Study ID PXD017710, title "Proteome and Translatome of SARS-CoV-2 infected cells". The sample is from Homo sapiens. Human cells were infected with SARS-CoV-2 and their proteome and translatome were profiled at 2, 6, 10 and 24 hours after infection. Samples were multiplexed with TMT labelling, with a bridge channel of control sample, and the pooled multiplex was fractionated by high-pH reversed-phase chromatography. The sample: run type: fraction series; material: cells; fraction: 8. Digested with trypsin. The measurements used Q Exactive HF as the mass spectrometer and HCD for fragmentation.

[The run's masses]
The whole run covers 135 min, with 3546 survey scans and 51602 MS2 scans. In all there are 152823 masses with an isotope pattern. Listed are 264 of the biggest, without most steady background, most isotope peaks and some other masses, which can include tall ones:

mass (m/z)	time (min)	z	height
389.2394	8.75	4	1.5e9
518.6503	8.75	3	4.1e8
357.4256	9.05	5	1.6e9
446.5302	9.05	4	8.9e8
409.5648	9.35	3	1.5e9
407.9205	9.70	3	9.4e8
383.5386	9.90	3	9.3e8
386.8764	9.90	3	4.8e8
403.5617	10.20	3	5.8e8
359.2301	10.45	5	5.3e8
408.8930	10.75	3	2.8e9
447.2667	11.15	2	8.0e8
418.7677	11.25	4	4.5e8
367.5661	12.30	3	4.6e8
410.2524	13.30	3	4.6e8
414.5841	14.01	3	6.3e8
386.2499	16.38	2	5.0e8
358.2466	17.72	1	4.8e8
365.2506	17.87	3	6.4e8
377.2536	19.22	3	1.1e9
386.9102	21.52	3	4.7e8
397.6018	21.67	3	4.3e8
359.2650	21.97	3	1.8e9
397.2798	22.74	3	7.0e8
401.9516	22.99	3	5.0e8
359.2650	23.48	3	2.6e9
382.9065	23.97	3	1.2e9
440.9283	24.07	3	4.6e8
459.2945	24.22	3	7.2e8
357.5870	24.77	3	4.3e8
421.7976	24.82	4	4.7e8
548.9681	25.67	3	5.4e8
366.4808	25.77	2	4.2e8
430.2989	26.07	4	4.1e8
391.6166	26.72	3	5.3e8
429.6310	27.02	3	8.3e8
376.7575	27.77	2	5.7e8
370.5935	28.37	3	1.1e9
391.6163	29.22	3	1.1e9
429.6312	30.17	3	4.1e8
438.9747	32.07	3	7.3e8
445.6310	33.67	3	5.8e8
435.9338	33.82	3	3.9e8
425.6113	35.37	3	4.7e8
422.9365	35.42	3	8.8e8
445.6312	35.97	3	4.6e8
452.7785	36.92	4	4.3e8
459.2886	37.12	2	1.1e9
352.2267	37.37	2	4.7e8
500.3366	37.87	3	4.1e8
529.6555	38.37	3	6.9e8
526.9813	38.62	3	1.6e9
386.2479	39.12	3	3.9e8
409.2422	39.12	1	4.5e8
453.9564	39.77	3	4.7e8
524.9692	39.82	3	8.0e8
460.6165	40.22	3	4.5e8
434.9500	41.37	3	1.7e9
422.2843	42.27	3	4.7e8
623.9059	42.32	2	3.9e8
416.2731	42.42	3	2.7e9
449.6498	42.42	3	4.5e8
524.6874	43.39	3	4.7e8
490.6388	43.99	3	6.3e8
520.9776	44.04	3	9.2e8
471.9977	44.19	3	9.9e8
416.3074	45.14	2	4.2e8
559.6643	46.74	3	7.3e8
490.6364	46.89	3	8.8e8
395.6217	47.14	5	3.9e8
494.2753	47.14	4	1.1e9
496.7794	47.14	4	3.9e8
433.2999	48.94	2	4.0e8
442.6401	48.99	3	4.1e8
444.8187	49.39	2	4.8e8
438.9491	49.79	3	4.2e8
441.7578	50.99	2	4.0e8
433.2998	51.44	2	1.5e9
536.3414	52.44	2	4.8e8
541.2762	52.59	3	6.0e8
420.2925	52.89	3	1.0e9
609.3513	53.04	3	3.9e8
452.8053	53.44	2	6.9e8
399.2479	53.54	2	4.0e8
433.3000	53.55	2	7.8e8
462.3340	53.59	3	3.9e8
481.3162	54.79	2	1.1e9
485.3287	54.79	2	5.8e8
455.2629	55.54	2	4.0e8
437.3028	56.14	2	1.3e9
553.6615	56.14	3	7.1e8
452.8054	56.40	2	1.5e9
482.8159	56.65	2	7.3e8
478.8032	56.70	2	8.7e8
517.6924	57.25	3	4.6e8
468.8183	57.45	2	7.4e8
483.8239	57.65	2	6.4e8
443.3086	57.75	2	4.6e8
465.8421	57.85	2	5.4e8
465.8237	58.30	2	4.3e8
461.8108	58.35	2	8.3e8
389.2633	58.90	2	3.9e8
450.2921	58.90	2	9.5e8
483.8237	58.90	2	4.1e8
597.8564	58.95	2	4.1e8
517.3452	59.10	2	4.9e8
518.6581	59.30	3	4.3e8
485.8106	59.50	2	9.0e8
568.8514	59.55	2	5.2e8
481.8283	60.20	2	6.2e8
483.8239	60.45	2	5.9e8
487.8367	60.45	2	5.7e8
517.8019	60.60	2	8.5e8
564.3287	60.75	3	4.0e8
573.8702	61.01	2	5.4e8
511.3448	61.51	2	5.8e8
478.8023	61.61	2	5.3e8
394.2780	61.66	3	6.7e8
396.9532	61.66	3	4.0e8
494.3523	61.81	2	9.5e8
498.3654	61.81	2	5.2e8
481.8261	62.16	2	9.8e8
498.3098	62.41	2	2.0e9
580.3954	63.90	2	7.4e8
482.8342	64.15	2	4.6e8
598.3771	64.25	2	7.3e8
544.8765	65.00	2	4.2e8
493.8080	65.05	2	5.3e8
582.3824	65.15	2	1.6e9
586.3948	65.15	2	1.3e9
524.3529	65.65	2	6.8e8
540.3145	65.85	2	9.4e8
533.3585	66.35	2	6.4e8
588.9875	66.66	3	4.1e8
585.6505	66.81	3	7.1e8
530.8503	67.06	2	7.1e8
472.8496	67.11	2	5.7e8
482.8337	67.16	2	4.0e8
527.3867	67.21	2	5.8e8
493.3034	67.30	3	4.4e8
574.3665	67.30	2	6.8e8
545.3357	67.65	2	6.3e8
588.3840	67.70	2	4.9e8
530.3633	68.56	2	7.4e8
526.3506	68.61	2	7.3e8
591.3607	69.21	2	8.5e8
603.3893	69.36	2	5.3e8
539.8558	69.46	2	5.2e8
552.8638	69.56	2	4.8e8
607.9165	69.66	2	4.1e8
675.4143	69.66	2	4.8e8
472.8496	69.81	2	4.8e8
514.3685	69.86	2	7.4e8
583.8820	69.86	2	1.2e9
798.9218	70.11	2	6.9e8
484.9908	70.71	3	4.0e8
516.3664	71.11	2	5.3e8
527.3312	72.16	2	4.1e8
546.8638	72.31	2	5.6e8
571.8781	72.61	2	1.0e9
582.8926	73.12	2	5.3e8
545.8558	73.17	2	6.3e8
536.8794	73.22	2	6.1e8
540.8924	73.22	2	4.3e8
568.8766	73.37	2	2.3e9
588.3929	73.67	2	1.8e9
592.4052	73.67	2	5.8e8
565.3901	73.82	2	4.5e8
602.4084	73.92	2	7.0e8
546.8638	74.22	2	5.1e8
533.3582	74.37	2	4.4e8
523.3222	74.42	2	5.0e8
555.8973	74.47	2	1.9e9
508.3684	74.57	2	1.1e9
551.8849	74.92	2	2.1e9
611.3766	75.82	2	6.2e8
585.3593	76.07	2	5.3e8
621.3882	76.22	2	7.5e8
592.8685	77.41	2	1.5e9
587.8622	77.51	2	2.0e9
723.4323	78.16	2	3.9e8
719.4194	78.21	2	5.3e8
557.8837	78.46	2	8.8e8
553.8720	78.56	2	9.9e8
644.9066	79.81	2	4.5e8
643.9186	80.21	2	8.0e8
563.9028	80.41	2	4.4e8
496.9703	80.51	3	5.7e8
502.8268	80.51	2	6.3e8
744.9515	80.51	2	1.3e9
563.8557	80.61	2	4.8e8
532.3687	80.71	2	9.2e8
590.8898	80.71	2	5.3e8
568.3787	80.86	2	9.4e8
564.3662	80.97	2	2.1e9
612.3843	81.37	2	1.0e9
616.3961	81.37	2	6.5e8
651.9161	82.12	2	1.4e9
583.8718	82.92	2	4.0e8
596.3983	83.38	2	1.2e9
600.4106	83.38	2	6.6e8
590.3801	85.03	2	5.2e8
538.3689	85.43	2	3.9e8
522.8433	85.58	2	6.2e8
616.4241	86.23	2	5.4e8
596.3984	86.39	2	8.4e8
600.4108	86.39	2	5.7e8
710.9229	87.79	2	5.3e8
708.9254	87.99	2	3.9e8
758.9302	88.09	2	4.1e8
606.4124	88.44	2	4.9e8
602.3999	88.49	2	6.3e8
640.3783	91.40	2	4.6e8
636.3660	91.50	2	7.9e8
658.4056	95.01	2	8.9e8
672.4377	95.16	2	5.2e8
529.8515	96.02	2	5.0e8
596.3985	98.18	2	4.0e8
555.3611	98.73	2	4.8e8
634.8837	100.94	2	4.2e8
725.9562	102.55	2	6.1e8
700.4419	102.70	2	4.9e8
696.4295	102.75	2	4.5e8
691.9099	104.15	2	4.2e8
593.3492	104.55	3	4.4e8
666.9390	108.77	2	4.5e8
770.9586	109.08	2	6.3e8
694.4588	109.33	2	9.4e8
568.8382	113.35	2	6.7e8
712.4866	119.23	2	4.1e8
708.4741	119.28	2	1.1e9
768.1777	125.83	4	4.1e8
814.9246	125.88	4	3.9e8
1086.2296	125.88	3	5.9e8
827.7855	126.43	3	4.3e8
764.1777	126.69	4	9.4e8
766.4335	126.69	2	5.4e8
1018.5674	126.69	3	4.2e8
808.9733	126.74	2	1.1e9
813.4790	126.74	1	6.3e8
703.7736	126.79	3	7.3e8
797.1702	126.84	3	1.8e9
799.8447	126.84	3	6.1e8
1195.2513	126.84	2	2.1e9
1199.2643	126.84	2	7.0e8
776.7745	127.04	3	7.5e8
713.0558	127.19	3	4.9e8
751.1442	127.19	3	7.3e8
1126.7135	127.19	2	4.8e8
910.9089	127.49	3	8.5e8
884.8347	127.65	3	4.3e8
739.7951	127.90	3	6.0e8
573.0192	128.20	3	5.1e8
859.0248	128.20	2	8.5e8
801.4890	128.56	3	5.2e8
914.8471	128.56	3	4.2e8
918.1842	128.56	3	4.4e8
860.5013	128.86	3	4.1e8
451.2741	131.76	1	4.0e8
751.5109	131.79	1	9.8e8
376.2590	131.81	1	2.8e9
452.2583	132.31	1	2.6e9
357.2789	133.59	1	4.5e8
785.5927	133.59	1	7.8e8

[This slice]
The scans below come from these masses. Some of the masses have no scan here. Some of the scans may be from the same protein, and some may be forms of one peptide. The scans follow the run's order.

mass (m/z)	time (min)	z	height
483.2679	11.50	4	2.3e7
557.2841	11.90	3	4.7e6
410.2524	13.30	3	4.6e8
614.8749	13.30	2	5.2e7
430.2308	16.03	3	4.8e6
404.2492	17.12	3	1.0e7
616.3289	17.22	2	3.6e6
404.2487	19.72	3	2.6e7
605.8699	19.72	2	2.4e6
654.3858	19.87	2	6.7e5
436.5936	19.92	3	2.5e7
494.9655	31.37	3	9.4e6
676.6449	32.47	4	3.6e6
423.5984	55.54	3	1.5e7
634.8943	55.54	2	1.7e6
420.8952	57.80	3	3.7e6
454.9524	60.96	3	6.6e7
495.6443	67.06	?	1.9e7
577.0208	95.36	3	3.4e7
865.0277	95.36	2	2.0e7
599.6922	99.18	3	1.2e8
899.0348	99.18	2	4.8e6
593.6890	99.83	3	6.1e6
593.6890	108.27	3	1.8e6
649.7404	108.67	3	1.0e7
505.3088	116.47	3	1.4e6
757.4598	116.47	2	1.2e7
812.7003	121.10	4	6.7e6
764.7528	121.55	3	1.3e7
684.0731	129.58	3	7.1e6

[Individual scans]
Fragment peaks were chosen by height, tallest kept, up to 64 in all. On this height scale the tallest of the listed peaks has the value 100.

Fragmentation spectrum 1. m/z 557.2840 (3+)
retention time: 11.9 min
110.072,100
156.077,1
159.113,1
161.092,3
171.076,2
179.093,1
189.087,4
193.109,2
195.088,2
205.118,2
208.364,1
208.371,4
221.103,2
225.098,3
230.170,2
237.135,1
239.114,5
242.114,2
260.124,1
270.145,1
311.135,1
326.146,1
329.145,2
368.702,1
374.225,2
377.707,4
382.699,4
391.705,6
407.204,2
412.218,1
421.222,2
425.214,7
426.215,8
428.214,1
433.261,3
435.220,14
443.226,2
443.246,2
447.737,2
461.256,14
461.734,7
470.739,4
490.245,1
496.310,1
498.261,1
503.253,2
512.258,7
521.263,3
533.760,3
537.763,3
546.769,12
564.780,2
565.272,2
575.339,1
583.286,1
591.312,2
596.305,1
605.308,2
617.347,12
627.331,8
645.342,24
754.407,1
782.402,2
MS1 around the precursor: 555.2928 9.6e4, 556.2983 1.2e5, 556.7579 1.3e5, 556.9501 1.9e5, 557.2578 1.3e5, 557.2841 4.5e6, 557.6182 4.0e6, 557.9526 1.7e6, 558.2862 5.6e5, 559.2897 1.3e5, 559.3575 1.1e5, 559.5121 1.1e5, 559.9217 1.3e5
Call: [TMT6plex]-GSSPSHSATSVHTSV
Confidence: very high
Fragment ions: Imm-H (110.07), internal-TS-28 (161.09), internal-TS-18 (171.08), internal-TS (189.09), y2 (205.12), internal-HT-18 (221.10), internal-SH (225.10), whole tag (230.17), internal-VH (237.14), internal-HT (239.11), internal-SAT-18 (242.11), internal-SAT (260.12), internal-HTS (326.15), b2 (374.23), b6-18^2 (382.70), b6^2 (391.71), y4-18 (425.21), b7-18^2 (426.22), a3 (433.26), b7^2 (435.22), y4 (443.23), b3-18 (443.25), b3 (461.26), b8-18^2 (461.73), b8^2 (470.74), b9-18^2 (512.26), b9^2 (521.26), b10^2 (564.78), a5 (617.35), b5-18 (627.33), b5 (645.34), a6 (754.41), b6 (782.40)

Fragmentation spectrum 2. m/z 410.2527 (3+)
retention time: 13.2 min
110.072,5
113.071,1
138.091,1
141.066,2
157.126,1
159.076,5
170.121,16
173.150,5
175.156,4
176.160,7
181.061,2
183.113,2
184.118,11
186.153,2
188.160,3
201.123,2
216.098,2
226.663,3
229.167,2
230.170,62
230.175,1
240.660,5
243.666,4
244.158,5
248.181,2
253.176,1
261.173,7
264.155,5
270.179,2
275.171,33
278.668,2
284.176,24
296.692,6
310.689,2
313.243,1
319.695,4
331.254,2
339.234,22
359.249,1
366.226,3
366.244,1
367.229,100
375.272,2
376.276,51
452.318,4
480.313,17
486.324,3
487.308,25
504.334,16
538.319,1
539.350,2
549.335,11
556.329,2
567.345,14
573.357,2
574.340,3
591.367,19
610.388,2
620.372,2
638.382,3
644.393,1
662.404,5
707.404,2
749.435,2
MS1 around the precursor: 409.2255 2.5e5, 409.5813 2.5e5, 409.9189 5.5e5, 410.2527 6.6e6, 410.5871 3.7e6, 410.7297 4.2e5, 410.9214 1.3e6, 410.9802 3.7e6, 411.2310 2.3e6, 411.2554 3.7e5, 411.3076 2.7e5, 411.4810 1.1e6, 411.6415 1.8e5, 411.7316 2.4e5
Call: [TMT6plex]-HLSASQK[TMT6plex]
Confidence: very high
Fragment ions: Imm-H (110.07), internal-SA-18 (141.07), internal-SA (159.08), internal-LS-18 (183.11), b1^2 (184.12), internal-LS (201.12), internal-SQ (216.10), whole tag (230.17), b2^2 (240.66), y2-17^2 (244.16), b3-18^2 (275.17), b3^2 (284.18), b4-18^2 (310.69), b4^2 (319.70), a1 (339.23), y1-17 (359.25), b1 (367.23), y1 (376.28), a2 (452.32), b2 (480.31), y2-18 (486.32), y2-17 (487.31), y2 (504.33), a3 (539.35), b3-18 (549.34), b3 (567.35), y3-18 (573.36), y3-17 (574.34), y3 (591.37), a4 (610.39), b4-18 (620.37), b4 (638.38), y4-18 (644.39), y4 (662.40), b5-18 (707.40), y5 (749.44)

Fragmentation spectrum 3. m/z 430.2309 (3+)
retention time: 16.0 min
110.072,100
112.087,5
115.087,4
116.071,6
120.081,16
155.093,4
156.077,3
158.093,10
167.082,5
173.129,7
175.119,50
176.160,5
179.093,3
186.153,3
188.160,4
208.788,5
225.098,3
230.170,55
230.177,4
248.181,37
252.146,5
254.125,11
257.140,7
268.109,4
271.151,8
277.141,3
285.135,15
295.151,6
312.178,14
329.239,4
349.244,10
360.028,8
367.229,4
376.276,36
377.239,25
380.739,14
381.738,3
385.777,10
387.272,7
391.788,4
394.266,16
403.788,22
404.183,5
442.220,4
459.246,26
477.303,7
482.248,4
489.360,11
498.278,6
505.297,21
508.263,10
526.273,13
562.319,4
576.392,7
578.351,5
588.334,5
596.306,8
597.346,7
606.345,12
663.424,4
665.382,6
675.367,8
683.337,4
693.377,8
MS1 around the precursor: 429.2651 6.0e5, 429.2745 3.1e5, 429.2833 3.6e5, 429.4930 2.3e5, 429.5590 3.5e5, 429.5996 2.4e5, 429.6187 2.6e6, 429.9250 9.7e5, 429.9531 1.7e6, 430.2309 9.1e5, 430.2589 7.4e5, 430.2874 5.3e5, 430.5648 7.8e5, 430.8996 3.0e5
Call: [TMT6plex]-FQTSHFHR
Confidence: very high
Fragment ions: Imm-H (110.07), Imm-R-17 (112.09), Imm-F (120.08), y1-17 (158.09), y1 (175.12), internal-SH (225.10), whole tag (230.17), internal-HF-28 (257.14), internal-HF (285.14), y2-17 (295.15), y2 (312.18), a1 (349.24), b1 (377.24), y3-17 (442.22), y3 (459.25), a2 (477.30), b2 (505.30), a3 (578.35), b3-18 (588.33), y4 (596.31), b3 (606.35), a4 (665.38), b4-18 (675.37), y5 (683.34), b4 (693.38)

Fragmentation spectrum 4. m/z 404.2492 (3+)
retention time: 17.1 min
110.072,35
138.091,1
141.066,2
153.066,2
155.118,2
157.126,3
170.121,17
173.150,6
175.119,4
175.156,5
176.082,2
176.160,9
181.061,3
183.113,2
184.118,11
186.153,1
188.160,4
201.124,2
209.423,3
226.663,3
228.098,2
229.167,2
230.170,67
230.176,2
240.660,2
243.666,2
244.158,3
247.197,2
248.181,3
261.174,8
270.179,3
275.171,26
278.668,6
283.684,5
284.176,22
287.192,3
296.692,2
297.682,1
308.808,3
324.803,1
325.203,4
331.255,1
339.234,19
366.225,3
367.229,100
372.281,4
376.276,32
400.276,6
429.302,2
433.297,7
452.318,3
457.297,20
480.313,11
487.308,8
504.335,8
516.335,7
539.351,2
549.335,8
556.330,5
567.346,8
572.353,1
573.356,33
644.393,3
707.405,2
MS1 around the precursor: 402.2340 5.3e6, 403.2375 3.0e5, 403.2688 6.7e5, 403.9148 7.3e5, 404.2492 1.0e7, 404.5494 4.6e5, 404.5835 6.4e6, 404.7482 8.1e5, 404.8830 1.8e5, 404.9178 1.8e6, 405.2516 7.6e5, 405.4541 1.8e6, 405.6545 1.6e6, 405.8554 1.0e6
Compared with scan 2, the neutral mass is about 18.01 Da lighter. The peaks in common include that scan's b1, b1^2, b2, b2^2, b3, b3^2, y1 and y2. Shifted by that mass: that scan's y3 to 573.36, y4 to 644.39.
Call: [TMT6plex]-HLSAS[Dehydrated]QK[TMT6plex]
Confidence: high
Fragment ions: Imm-H (110.07), internal-AS[Dehydrated] (141.07), internal-LS-18 (183.11), b1^2 (184.12), internal-LS (201.12), internal-SAS[Dehydrated] (228.10), whole tag (230.17), b2^2 (240.66), y2-17^2 (244.16), b3-18^2 (275.17), y3-17^2 (278.67), b3^2 (284.18), a1 (339.23), b1 (367.23), y1 (376.28), a2 (452.32), b2 (480.31), y2-17 (487.31), y2 (504.34), a3 (539.35), b3-18 (549.34), y3-17 (556.33), b3 (567.35), y3 (573.36), y4 (644.39), b5 (707.41)

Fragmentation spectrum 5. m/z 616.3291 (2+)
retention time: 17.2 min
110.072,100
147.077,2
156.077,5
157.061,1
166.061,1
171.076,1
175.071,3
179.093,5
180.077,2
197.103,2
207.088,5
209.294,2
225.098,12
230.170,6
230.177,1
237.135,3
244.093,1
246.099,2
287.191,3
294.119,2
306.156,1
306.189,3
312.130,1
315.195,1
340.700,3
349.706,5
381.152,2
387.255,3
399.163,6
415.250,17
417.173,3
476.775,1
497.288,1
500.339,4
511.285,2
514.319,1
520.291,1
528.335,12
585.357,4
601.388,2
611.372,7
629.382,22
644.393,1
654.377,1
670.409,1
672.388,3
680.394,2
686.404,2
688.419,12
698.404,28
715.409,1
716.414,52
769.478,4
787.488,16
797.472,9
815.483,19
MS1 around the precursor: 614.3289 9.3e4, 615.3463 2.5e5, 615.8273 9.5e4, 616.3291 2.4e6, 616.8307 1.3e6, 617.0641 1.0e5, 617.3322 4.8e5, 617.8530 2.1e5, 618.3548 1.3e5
Call: [TMT6plex]-GQLTSVHSSS
Confidence: very high
Fragment ions: Imm-H (110.07), y2-18 (175.07), internal-HS-28 (197.10), internal-HS-18 (207.09), internal-HS (225.10), whole tag (230.17), internal-VH (237.14), b1 (287.19), internal-HSS-18 (294.12), internal-HSS (312.13), a2 (387.26), y4-18 (399.16), b2 (415.25), y4 (417.17), b7^2 (476.78), a3 (500.34), b8-18^2 (511.29), b8^2 (520.29), b3 (528.34), a4 (601.39), b4-18 (611.37), b4 (629.38), a5 (688.42), b5-18 (698.40), b5 (716.41), a6 (787.49), b6-18 (797.47), b6 (815.48)

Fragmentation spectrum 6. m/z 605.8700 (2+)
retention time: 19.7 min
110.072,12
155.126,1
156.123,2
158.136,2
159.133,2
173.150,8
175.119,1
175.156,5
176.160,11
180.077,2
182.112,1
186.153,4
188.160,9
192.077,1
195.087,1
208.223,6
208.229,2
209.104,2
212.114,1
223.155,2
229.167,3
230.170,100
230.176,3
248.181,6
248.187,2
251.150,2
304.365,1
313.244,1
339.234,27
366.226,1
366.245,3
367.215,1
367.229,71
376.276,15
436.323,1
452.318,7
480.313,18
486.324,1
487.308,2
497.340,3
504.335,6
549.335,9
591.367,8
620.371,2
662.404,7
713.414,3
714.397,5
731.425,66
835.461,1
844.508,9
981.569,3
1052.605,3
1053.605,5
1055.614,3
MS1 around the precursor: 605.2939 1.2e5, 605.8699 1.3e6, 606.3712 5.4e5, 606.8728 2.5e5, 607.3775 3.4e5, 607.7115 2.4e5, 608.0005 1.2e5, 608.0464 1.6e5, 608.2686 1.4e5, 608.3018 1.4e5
Same neutral mass as scan 4, in a different charge state, but 3 min later. A modification may sit on another residue here, which would move the fragments between the two sites. Shared peaks include scan 4's b1, b2, y1 and y2.
Call: [TMT6plex]-HLS[Dehydrated]ASQK[TMT6plex]
Confidence: high
Fragment ions: Imm-H (110.07), whole tag (230.17), a1 (339.23), b1 (367.23), y1 (376.28), a2 (452.32), b2 (480.31), y2-18 (486.32), y2-17 (487.31), y2 (504.34), b3 (549.34), y3 (591.37), b4 (620.37), y4 (662.40), y5-18 (713.41), y5-17 (714.40), y5 (731.43), b6 (835.46), y6 (844.51)

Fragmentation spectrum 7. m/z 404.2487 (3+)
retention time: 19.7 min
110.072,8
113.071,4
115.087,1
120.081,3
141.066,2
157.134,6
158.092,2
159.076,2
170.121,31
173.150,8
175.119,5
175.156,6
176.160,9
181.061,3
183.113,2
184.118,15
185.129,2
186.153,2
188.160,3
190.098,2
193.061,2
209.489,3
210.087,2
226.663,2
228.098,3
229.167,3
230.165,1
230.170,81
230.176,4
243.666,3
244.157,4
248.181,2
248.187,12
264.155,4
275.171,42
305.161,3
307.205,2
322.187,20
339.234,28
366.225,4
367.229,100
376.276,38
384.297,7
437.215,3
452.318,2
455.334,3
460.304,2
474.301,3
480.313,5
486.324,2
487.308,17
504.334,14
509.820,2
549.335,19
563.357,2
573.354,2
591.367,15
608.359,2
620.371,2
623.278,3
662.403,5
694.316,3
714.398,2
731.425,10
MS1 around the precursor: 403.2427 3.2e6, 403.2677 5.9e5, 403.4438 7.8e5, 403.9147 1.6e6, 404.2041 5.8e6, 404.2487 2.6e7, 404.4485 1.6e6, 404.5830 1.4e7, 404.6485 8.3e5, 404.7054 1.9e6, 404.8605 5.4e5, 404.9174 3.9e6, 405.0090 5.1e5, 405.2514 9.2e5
Same neutral mass as scan 6, at another charge and at about the same time. Shared peaks include that scan's b2, b3, b4, y1, y2, y3, y4 and y5.
Call: [TMT6plex]-HLS[Dehydrated]ASQK[TMT6plex]
Confidence: high
Fragment ions: Imm-H (110.07), internal-S[Dehydrated]A-28 (113.07), internal-S[Dehydrated]A (141.07), internal-AS (159.08), internal-LS[Dehydrated] (183.11), b1^2 (184.12), internal-S[Dehydrated]AS-18 (210.09), internal-S[Dehydrated]AS (228.10), whole tag (230.17), y2-17^2 (244.16), b3^2 (275.17), a1 (339.23), b1 (367.23), y1 (376.28), a2 (452.32), b2 (480.31), y2-18 (486.32), y2-17 (487.31), y2 (504.33), b3 (549.34), y3-18 (573.35), y3 (591.37), b4 (620.37), y4 (662.40), y5-17 (714.40), y5 (731.43)

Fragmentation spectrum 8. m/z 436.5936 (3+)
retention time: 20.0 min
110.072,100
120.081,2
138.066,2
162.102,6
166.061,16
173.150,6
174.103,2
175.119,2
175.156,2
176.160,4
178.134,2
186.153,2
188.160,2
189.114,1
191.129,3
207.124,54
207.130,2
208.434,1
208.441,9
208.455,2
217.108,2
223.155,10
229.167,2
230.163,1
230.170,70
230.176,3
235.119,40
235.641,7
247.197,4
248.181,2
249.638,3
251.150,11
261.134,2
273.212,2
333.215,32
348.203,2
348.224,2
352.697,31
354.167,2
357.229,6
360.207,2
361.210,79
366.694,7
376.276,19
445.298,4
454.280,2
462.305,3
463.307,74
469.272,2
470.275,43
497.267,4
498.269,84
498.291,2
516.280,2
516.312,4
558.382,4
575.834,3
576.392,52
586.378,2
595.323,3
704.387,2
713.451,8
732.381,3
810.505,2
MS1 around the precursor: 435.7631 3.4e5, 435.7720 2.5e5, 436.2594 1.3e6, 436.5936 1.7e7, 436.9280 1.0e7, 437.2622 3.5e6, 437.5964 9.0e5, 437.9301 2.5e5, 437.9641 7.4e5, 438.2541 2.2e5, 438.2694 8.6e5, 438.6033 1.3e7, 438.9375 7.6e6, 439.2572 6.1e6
Call: [TMT6plex]-MHPHLSK[TMT6plex]
Confidence: very high
Fragment ions: Imm-H (110.07), internal-HP-28 (207.12), y2-18^2 (223.16), whole tag (230.17), internal-HP (235.12), b2^2 (249.64), internal-HL (251.15), a1 (333.22), internal-PHL (348.20), y4-18^2 (348.22), y4^2 (357.23), b1 (361.21), b4^2 (366.69), y1 (376.28), y2-18 (445.30), y2 (463.31), a2 (470.28), b2 (498.27), y3-18 (558.38), y3 (576.39), b3 (595.32), a4 (704.39), y4 (713.45), b4 (732.38), y5 (810.51)

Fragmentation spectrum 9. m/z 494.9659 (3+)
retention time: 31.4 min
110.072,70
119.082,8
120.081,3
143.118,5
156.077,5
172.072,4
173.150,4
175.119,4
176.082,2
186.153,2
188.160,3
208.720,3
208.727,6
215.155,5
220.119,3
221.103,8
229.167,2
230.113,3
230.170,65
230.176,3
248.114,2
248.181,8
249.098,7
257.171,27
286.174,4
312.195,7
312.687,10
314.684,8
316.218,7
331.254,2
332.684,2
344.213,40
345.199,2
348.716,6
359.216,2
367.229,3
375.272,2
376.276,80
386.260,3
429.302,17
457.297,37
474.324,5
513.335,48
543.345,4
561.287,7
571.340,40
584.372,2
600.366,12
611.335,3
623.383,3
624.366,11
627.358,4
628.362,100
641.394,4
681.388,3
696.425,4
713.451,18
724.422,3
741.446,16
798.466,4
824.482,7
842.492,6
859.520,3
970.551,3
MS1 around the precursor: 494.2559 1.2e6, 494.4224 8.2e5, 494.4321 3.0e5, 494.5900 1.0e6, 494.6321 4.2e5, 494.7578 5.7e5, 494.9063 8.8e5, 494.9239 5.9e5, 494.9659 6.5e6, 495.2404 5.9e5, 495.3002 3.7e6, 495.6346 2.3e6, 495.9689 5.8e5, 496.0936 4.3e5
Call: [TMT6plex]-NINGITQHK[TMT6plex]
Confidence: very high
Fragment ions: Imm-H (110.07), internal-NG (172.07), internal-TQ (230.11), whole tag (230.17), y2^2 (257.17), y3-17^2 (312.69), a1 (316.22), b1 (344.21), y1 (376.28), a2 (429.30), b2 (457.30), y2 (513.34), a3 (543.35), b3 (571.34), a4 (600.37), b4-17 (611.34), y3-18 (623.38), y3-17 (624.37), b4 (628.36), y3 (641.39), a5 (713.45), b5-17 (724.42), b5 (741.45), b6-18 (824.48), b6 (842.49), b7 (970.55)

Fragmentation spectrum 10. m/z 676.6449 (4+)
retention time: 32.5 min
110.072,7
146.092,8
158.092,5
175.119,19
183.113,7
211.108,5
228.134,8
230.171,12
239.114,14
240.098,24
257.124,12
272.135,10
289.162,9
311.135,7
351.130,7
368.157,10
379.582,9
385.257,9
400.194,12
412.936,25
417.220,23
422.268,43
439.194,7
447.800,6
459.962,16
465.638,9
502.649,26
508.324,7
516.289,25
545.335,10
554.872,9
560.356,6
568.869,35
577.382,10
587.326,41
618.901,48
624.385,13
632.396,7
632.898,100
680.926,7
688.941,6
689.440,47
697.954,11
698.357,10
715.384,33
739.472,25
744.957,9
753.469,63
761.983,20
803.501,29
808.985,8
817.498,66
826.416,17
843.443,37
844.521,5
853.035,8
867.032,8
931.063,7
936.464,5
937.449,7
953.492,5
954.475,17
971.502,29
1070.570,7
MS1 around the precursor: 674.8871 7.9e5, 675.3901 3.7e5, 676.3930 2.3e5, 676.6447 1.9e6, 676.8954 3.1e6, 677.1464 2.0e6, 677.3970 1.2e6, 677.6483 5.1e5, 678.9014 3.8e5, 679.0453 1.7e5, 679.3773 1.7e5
Call: [TMT6plex]-K[TMT6plex]RPAPQQIQQVQQQAVQNR
Confidence: very high
Fragment ions: y1-17 (158.09), y1 (175.12), internal-QV (228.13), whole tag (230.17), internal-QQ (257.12), y2-17 (272.14), y2 (289.16), b6^3 (379.58), y3-17 (400.19), y3 (417.22), b7^3 (422.27), b4-17^2 (447.80), b8^3 (459.96), b9^3 (502.65), y4 (516.29), b10^3 (545.34), b6-17^2 (560.36), b6^2 (568.87), y5 (587.33), b7-17^2 (624.39), b7^2 (632.90), b8-17^2 (680.93), b8^2 (689.44), y6-17 (698.36), y6 (715.38), b9-17^2 (744.96), b9^2 (753.47), b10-17^2 (808.99), b10^2 (817.50), y7-17 (826.42), y7 (843.44), b11^2 (867.03), b12^2 (931.06), y8-17 (954.48), y8 (971.50), y9 (1070.57)

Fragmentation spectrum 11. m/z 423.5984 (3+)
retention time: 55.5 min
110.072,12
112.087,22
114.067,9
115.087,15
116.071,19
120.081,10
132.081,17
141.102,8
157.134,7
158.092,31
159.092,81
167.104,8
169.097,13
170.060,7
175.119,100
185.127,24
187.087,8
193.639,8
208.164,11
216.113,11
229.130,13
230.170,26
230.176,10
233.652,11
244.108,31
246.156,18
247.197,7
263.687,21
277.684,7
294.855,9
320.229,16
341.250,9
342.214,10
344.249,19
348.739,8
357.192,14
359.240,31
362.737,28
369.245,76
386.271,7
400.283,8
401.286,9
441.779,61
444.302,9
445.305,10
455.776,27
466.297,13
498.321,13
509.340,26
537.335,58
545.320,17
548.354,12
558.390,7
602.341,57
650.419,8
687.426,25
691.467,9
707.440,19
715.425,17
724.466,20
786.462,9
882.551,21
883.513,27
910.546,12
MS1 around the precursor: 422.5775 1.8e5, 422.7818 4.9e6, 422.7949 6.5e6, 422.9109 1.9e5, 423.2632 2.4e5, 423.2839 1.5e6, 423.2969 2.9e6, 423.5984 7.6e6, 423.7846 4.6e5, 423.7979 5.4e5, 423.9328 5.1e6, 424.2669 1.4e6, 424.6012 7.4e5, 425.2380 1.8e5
Call: [TMT6plex]-RPALGWLAR
Confidence: very high
Fragment ions: Imm-R-17 (112.09), internal-PA-28 (141.10), internal-AL-28 (157.13), y1-17 (158.09), Imm-W (159.09), internal-PA (169.10), y1 (175.12), internal-AL (185.13), b1^2 (193.64), internal-GW-28 (216.11), y2-17 (229.13), whole tag (230.17), b2-17^2 (233.65), internal-GW (244.11), y2 (246.16), b3^2 (277.68), y3-17 (342.21), internal-LGW (357.19), y3 (359.24), b5^2 (362.74), b1 (386.27), b6^2 (455.78), b2-17 (466.30), b3-17 (537.34), y4 (545.32), y5 (602.34), b4-17 (650.42), b5-17 (707.44), y6 (715.43), b5 (724.47), y7 (786.46), a6 (882.55), y8 (883.51), b6 (910.55)

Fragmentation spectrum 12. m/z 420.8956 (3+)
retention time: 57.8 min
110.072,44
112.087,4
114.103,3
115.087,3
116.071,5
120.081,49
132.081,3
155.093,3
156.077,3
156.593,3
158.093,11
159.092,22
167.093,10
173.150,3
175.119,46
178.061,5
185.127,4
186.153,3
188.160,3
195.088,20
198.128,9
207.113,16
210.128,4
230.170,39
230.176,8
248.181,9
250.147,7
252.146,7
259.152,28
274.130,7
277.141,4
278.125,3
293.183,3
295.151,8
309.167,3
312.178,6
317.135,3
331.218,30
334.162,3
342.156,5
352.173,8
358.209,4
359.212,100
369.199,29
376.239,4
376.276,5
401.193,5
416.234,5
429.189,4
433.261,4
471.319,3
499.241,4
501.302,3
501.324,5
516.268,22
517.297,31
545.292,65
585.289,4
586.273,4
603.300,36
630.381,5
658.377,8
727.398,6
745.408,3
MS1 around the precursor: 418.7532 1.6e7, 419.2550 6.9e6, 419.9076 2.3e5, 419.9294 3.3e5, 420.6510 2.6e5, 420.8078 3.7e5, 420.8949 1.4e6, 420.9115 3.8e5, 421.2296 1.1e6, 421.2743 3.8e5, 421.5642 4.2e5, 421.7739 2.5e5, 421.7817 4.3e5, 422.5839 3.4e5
Call: [TMT6plex]-EWISFGHR
Confidence: low
Alternatives: [TMT6plex]-EWLSFGHR [low]
The sequence fits with Ile and with Leu.
Fragment ions for the leading candidate: Imm-H (110.07), Imm-R-17 (112.09), Imm-F (120.08), y2^2 (156.59), y1-17 (158.09), Imm-W (159.09), internal-GH-28 (167.09), y1 (175.12), internal-GH (195.09), whole tag (230.17), y2-17 (295.15), y2 (312.18), a1 (331.22), internal-FGH (342.16), y3-17 (352.17), b1 (359.21), y3 (369.20), internal-SFGH (429.19), y4-17 (499.24), y4 (516.27), a2 (517.30), b2 (545.29), y5-18 (585.29), y5-17 (586.27), y5 (603.30), a3 (630.38), b3 (658.38), b4-18 (727.40), b4 (745.41)

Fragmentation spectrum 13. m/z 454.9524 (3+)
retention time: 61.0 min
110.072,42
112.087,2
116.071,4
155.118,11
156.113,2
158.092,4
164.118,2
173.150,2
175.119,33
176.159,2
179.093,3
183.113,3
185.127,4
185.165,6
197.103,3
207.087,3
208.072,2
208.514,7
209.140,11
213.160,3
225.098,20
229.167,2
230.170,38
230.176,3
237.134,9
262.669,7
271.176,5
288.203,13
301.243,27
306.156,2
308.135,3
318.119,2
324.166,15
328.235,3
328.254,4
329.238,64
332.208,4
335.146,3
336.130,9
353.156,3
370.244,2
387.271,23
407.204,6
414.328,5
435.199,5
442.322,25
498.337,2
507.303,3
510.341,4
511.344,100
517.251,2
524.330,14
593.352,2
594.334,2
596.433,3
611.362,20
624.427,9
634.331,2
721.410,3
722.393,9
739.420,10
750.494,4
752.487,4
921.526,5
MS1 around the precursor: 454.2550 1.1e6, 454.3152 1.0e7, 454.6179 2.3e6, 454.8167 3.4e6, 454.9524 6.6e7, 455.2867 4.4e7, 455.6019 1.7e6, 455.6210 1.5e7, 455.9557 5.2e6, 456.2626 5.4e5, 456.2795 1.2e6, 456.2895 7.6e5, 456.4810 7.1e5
Call: [TMT6plex]-VLS[Dehydrated]IQSHVIR
Confidence: high
Fragment ions: Imm-H (110.07), Imm-R-17 (112.09), internal-LS[Dehydrated]-28 (155.12), y1-17 (158.09), y1 (175.12), internal-LS[Dehydrated] (183.11), internal-VI-28 (185.17), internal-SH-28 (197.10), internal-SH-18 (207.09), internal-HV-28 (209.14), internal-VI (213.16), internal-SH (225.10), whole tag (230.17), internal-HV (237.13), y4^2 (262.67), y2-17 (271.18), y2 (288.20), a1 (301.24), internal-SHV-18 (306.16), internal-SHV (324.17), b1 (329.24), internal-QSH-18 (335.15), internal-QSH (353.16), y3-17 (370.24), y3 (387.27), a2 (414.33), b2 (442.32), y4-17 (507.30), b3 (511.34), y4 (524.33), y5-18 (593.35), y5-17 (594.33), a4 (596.43), y5 (611.36), b4 (624.43), y6-18 (721.41), y6-17 (722.39), y6 (739.42), b5 (752.49), y8 (921.53)

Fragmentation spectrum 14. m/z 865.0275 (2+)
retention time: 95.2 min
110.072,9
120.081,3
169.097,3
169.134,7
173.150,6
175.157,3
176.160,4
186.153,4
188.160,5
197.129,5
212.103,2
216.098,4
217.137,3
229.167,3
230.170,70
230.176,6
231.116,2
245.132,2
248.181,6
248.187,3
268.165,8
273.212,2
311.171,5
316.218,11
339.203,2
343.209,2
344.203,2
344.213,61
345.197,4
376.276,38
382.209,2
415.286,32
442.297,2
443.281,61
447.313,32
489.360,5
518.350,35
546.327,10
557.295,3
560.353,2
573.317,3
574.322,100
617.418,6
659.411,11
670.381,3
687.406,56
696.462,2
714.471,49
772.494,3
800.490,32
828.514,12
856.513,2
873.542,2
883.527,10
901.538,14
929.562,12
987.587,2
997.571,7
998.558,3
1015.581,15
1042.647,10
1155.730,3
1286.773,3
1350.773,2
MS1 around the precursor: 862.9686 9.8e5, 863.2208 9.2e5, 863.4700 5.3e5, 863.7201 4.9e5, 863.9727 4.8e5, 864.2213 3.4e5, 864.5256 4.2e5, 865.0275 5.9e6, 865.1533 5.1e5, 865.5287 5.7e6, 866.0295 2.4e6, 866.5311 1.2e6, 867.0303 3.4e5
Call: [TMT6plex]-NVMILTNPVAAK[TMT6plex]
Confidence: very high
Fragment ions: internal-PV-28 (169.13), internal-PV (197.13), internal-NP (212.10), internal-TN (216.10), internal-MI-28 (217.14), whole tag (230.17), internal-VM (231.12), internal-MI (245.13), internal-PVA (268.17), internal-NPV (311.17), a1 (316.22), internal-PVAA (339.20), internal-VMI (344.20), b1 (344.21), y1 (376.28), internal-NPVA (382.21), a2 (415.29), b2 (443.28), y2 (447.31), y3 (518.35), a3 (546.33), b3-17 (557.30), b3 (574.32), y4 (617.42), a4 (659.41), b4-17 (670.38), b4 (687.41), y5 (714.47), a5 (772.49), b5 (800.49), y6 (828.51), prec-17^2 (856.51), a6 (873.54), b6-18 (883.53), b6 (901.54), y7 (929.56), a7 (987.59), b7-18 (997.57), b7-17 (998.56), b7 (1015.58), y8 (1042.65), y9 (1155.73), y10 (1286.77)

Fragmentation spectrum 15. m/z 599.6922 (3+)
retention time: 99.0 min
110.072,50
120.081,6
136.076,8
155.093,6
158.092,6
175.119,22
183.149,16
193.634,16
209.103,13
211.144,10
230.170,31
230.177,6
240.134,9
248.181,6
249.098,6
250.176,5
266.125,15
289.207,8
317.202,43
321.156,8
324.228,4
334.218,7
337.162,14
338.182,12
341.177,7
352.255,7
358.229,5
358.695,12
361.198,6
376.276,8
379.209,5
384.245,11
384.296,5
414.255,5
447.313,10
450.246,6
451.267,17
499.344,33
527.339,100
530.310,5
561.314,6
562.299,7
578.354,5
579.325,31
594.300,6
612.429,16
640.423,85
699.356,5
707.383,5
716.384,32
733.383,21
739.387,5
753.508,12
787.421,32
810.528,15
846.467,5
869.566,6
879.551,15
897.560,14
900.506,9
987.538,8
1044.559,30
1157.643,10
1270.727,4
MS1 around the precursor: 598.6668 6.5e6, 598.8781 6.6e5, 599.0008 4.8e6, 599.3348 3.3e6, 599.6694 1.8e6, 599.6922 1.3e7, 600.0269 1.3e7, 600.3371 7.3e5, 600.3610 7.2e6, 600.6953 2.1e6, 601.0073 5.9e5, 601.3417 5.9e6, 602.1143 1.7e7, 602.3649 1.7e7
Call: [TMT6plex]-SPILLGSLAHQIYR
Confidence: very high
Fragment ions: Imm-H (110.07), Imm-Y (136.08), y1-17 (158.09), y1 (175.12), internal-PI-28 (183.15), internal-AH (209.10), internal-PI (211.14), whole tag (230.17), internal-HQ (266.13), a1 (289.21), b1 (317.20), y2-17 (321.16), internal-PIL (324.23), internal-AHQ (337.16), y2 (338.18), y5^2 (358.70), internal-HQI (379.21), b2 (414.26), internal-LAHQ (450.25), y3 (451.27), a3 (499.34), b3 (527.34), y4-18 (561.31), y4-17 (562.30), y4 (579.33), a4 (612.43), b4 (640.42), y5-17 (699.36), y5 (716.38), b5 (753.51), y6 (787.42), b6 (810.53), a7 (869.57), b7-18 (879.55), b7 (897.56), y7 (900.51), y8 (987.54), y9 (1044.56), y10 (1157.64), y11 (1270.73)

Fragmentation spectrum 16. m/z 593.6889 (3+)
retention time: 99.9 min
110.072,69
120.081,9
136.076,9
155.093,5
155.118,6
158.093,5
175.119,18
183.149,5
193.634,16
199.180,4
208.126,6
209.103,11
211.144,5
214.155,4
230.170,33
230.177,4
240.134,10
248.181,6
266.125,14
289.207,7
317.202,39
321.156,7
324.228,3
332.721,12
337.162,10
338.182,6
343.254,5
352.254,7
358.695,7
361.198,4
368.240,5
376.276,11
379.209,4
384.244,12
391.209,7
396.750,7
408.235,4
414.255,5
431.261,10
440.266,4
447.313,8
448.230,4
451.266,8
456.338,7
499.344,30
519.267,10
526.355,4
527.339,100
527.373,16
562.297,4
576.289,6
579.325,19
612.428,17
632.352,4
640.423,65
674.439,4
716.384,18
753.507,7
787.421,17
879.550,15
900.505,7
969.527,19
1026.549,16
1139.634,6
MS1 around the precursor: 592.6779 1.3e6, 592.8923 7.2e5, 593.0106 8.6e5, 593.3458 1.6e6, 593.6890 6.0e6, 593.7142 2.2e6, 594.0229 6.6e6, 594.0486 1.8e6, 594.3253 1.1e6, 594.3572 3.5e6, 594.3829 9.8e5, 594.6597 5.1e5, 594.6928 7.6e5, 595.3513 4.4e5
Compared with scan 15, the neutral mass is about 18.01 Da lighter. Shared peaks include scan 15's y1, y2, y3, y4, y5, y5^2, y6 and y7. Moved by the same mass: that scan's b7 to 879.55, y8 to 969.53, y9 to 1026.55, y10 to 1139.63.
Call: [TMT6plex]-SPILLGS[Dehydrated]LAHQIYR
Confidence: high
Fragment ions: Imm-H (110.07), Imm-Y (136.08), y1-17 (158.09), y1 (175.12), internal-PI-28 (183.15), internal-AH (209.10), internal-PI (211.14), whole tag (230.17), internal-LGS[Dehydrated] (240.13), internal-HQ (266.13), a1 (289.21), b1 (317.20), y2-17 (321.16), internal-PIL (324.23), internal-AHQ (337.16), y2 (338.18), y5^2 (358.70), internal-HQI (379.21), internal-S[Dehydrated]LAH (391.21), b2 (414.26), y3 (451.27), a3 (499.34), b3 (527.34), y4-17 (562.30), y4 (579.33), a4 (612.43), b4 (640.42), y5 (716.38), b5 (753.51), y6 (787.42), b7 (879.55), y7 (900.51), y8 (969.53), y9 (1026.55), y10 (1139.63)

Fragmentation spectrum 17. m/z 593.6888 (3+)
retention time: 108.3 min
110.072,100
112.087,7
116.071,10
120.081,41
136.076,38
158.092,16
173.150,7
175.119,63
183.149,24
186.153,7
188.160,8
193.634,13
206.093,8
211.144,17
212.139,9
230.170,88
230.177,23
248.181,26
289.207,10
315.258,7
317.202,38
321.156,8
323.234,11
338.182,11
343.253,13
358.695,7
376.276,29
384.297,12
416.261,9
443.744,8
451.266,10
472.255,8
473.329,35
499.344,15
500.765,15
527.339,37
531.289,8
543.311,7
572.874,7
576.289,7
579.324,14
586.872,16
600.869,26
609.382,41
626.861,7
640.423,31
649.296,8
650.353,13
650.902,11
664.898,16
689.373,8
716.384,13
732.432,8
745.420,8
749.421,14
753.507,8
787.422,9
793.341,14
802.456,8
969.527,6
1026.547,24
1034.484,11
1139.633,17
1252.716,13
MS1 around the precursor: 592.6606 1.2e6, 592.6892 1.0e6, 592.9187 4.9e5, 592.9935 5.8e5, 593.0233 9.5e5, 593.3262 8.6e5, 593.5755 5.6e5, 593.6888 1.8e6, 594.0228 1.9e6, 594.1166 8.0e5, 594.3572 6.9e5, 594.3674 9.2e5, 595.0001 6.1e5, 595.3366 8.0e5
Same precursor as scan 16, but 8 min later. Recurring here: scan 16's y3, y4, y5, y5^2, y6, y8, y9 and y10.
Call: [TMT6plex]-SPILLGS[Dehydrated]LAHQIYR
Confidence: high
Fragment ions: Imm-H (110.07), Imm-R-17 (112.09), Imm-Y (136.08), y1-17 (158.09), y1 (175.12), internal-PI-28 (183.15), internal-PI (211.14), whole tag (230.17), a1 (289.21), b1 (317.20), y2-17 (321.16), y2 (338.18), y5^2 (358.70), y3 (451.27), a3 (499.34), b3 (527.34), y4 (579.32), b10^2 (600.87), y11^2 (626.86), b4 (640.42), b11^2 (664.90), y5 (716.38), b5 (753.51), y6 (787.42), y8 (969.53), y9 (1026.55), y10 (1139.63), y11 (1252.72)

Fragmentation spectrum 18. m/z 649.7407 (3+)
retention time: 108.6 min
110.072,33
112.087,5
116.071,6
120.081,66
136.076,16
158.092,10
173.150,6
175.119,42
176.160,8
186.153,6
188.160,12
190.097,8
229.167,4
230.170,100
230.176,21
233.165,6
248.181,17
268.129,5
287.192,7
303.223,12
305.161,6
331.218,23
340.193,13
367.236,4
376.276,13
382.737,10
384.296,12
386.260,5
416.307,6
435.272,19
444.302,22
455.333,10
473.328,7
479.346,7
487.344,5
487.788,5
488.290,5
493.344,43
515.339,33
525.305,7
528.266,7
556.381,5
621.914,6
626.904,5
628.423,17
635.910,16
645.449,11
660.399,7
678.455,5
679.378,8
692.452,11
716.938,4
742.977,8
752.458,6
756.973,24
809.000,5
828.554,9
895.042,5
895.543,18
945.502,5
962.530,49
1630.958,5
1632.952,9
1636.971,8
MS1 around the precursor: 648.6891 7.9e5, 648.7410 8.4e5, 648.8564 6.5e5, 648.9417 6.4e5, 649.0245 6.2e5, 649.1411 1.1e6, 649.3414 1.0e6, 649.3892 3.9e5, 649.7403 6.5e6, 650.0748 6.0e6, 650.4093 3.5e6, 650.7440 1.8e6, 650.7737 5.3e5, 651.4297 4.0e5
Call: [TMT6plex]-TLALK[TMT6plex]PTSLELFR
Confidence: very high
Fragment ions: Imm-R-17 (112.09), Imm-F (120.08), y1-17 (158.09), y1 (175.12), whole tag (230.17), a1 (303.22), y2-17 (305.16), b1 (331.22), a2 (416.31), y3 (435.27), b2 (444.30), a3 (487.34), b5^2 (493.34), b3 (515.34), internal-PTSLE (528.27), b8-18^2 (626.90), b4 (628.42), b8^2 (635.91), y9^2 (660.40), b9^2 (692.45), y10^2 (716.94), y11^2 (752.46), b10^2 (756.97), y12^2 (809.00), y8-17 (945.50), y8 (962.53)

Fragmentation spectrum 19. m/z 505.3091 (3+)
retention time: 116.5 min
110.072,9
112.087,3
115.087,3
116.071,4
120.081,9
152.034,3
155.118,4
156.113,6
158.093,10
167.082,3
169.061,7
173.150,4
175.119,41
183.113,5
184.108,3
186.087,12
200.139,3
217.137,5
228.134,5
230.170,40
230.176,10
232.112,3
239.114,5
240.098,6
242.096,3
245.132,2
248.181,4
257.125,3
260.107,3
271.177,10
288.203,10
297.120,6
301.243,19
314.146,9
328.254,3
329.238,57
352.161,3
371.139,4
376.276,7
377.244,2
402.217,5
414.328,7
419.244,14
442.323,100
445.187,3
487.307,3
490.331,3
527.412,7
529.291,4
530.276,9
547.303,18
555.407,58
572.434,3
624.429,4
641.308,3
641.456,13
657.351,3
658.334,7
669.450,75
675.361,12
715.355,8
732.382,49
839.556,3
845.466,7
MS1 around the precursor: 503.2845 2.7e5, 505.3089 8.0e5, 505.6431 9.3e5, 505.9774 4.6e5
Call: [TMT6plex]-VLLNIGQQMLR
Confidence: very high
Fragment ions: Imm-R-17 (112.09), y1-17 (158.09), y1 (175.12), internal-GQ (186.09), internal-LN-28 (200.14), internal-ML-28 (217.14), internal-LN (228.13), whole tag (230.17), internal-QM-28 (232.11), internal-ML (245.13), internal-QQ (257.13), internal-QM (260.11), y2-17 (271.18), y2 (288.20), a1 (301.24), internal-GQQ (314.15), b1 (329.24), y3-17 (402.22), a2 (414.33), y3 (419.24), b2 (442.32), internal-GQQM (445.19), a3 (527.41), y4-18 (529.29), y4-17 (530.28), y4 (547.30), b3 (555.41), a4 (641.46), y5-17 (658.33), b4 (669.45), y5 (675.36), y6-17 (715.36), y6 (732.38), b6 (839.56), y7 (845.47)

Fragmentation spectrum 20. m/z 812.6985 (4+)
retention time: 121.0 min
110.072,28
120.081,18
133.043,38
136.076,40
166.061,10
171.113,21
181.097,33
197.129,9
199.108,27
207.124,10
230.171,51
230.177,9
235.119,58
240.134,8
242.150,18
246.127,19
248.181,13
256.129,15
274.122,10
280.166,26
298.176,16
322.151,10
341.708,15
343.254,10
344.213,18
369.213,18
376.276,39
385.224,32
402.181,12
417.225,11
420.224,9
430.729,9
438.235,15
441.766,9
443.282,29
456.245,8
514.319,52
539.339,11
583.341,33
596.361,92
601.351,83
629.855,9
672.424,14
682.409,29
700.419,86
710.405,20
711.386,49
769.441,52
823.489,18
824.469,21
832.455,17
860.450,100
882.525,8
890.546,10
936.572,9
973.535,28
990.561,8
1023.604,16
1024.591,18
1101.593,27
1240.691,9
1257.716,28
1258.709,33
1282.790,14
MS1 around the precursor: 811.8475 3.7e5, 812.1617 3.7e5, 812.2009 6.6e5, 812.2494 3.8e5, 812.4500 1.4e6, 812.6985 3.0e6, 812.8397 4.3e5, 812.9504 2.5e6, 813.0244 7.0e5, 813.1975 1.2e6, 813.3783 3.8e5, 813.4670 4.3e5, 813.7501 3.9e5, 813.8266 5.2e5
Call: no confident match

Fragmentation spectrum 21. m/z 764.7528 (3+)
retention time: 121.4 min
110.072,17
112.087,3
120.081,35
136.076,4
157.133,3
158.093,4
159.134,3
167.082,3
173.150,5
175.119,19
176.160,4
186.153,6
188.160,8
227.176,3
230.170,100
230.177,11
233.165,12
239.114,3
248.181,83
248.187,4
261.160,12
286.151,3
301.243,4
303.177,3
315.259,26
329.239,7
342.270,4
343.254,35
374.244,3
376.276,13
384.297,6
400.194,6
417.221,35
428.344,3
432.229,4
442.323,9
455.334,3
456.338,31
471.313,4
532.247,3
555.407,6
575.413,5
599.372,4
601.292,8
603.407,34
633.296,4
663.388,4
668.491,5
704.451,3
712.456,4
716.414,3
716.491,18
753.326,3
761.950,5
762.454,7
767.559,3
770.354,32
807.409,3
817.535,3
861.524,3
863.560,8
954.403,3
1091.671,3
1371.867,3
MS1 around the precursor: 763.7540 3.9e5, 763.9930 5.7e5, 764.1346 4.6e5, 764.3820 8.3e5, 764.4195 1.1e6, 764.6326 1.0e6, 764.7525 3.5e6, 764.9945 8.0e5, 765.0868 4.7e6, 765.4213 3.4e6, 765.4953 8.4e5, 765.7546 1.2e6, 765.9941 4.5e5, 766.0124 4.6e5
Call: not identified

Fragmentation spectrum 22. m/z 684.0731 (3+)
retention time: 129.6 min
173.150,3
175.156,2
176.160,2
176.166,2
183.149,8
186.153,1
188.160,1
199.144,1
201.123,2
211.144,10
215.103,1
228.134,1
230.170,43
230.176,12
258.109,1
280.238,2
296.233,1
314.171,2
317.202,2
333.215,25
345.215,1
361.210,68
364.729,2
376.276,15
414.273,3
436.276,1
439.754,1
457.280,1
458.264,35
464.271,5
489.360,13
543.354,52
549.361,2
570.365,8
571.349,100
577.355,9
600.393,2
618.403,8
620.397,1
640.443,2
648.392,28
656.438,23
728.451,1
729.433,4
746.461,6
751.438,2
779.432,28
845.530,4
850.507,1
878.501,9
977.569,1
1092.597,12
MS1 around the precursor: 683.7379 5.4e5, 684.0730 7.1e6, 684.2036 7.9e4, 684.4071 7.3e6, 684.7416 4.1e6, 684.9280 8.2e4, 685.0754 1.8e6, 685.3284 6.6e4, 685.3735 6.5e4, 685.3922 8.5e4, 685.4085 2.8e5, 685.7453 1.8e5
Call: [TMT6plex]-SFLAMVVDIVQELK[TMT6plex]
Confidence: very high
Fragment ions: whole tag (230.17), internal-VVD (314.17), b1 (317.20), y4-18^2 (364.73), y1 (376.28), a2 (436.28), b2 (464.27), y2 (489.36), a3 (549.36), b3 (577.36), y3-18 (600.39), y3 (618.40), a4 (620.40), b4 (648.39), y4-18 (728.45), y4-17 (729.43), y4 (746.46), a5 (751.44), b5 (779.43), y5 (845.53), a6 (850.51), b6 (878.50), b7 (977.57), b8 (1092.60)

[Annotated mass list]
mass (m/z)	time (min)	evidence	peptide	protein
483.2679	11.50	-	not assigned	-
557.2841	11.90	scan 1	[TMT6plex]-GSSPSHSATSVHTSV	MTMR1
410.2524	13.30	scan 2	[TMT6plex]-HLSASQK[TMT6plex]	COX4I1
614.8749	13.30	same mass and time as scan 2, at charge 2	[TMT6plex]-HLSASQK[TMT6plex]	COX4I1
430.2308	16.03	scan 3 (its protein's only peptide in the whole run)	[TMT6plex]-FQTSHFHR	FAM83H (rests on one peptide)
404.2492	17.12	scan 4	[TMT6plex]-HLSAS[Dehydrated]QK[TMT6plex]	COX4I1
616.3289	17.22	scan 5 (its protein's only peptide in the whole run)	[TMT6plex]-GQLTSVHSSS	CHKB (rests on one peptide)
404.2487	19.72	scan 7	[TMT6plex]-HLS[Dehydrated]ASQK[TMT6plex]	COX4I1
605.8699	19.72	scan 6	[TMT6plex]-HLS[Dehydrated]ASQK[TMT6plex]	COX4I1
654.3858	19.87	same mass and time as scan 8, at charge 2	[TMT6plex]-MHPHLSK[TMT6plex]	RNPS1
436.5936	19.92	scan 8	[TMT6plex]-MHPHLSK[TMT6plex]	RNPS1
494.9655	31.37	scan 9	[TMT6plex]-NINGITQHK[TMT6plex]	SRRT
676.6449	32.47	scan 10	[TMT6plex]-K[TMT6plex]RPAPQQIQQVQQQAVQNR	SMARCD1
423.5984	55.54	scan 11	[TMT6plex]-RPALGWLAR	ZFPL1
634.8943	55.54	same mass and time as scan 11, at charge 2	[TMT6plex]-RPALGWLAR	ZFPL1
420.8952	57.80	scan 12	[TMT6plex]-EWISFGHR (I or L uncertain)	MTMR1 (or a close relative)
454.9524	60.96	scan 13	[TMT6plex]-VLS[Dehydrated]IQSHVIR	PDXK
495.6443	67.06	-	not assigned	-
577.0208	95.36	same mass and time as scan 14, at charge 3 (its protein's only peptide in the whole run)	[TMT6plex]-NVMILTNPVAAK[TMT6plex]	TES (rests on one peptide)
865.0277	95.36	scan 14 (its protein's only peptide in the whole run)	[TMT6plex]-NVMILTNPVAAK[TMT6plex]	TES (rests on one peptide)
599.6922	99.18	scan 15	[TMT6plex]-SPILLGSLAHQIYR	HIBADH
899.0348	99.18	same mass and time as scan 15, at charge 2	[TMT6plex]-SPILLGSLAHQIYR	HIBADH
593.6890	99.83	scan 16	[TMT6plex]-SPILLGS[Dehydrated]LAHQIYR	HIBADH
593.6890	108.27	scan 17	[TMT6plex]-SPILLGS[Dehydrated]LAHQIYR	HIBADH
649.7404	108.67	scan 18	[TMT6plex]-TLALK[TMT6plex]PTSLELFR	ELMO3
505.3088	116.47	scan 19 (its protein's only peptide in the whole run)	[TMT6plex]-VLLNIGQQMLR	SLC7A1 (rests on one peptide)
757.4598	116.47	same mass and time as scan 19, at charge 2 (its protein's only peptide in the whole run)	[TMT6plex]-VLLNIGQQMLR	SLC7A1 (rests on one peptide)
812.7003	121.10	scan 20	not assigned	-
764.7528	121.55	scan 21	not assigned	-
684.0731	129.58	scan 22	[TMT6plex]-SFLAMVVDIVQELK[TMT6plex]	PDXK

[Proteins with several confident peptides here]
- Scans 1 and 12: 2 peptides of Phosphatidylinositol-3-phosphate phosphatase MTMR1 (MTMR1, Q13613). These scans cover residues 473-480 and 651-665 of its 665 residues. 1 of the peptides could also come from a close relative.
- Scans 13 and 22: 2 peptides of Pyridoxal kinase (PDXK, O00764). These scans cover residues 7-16 and 89-102 of its 312 residues.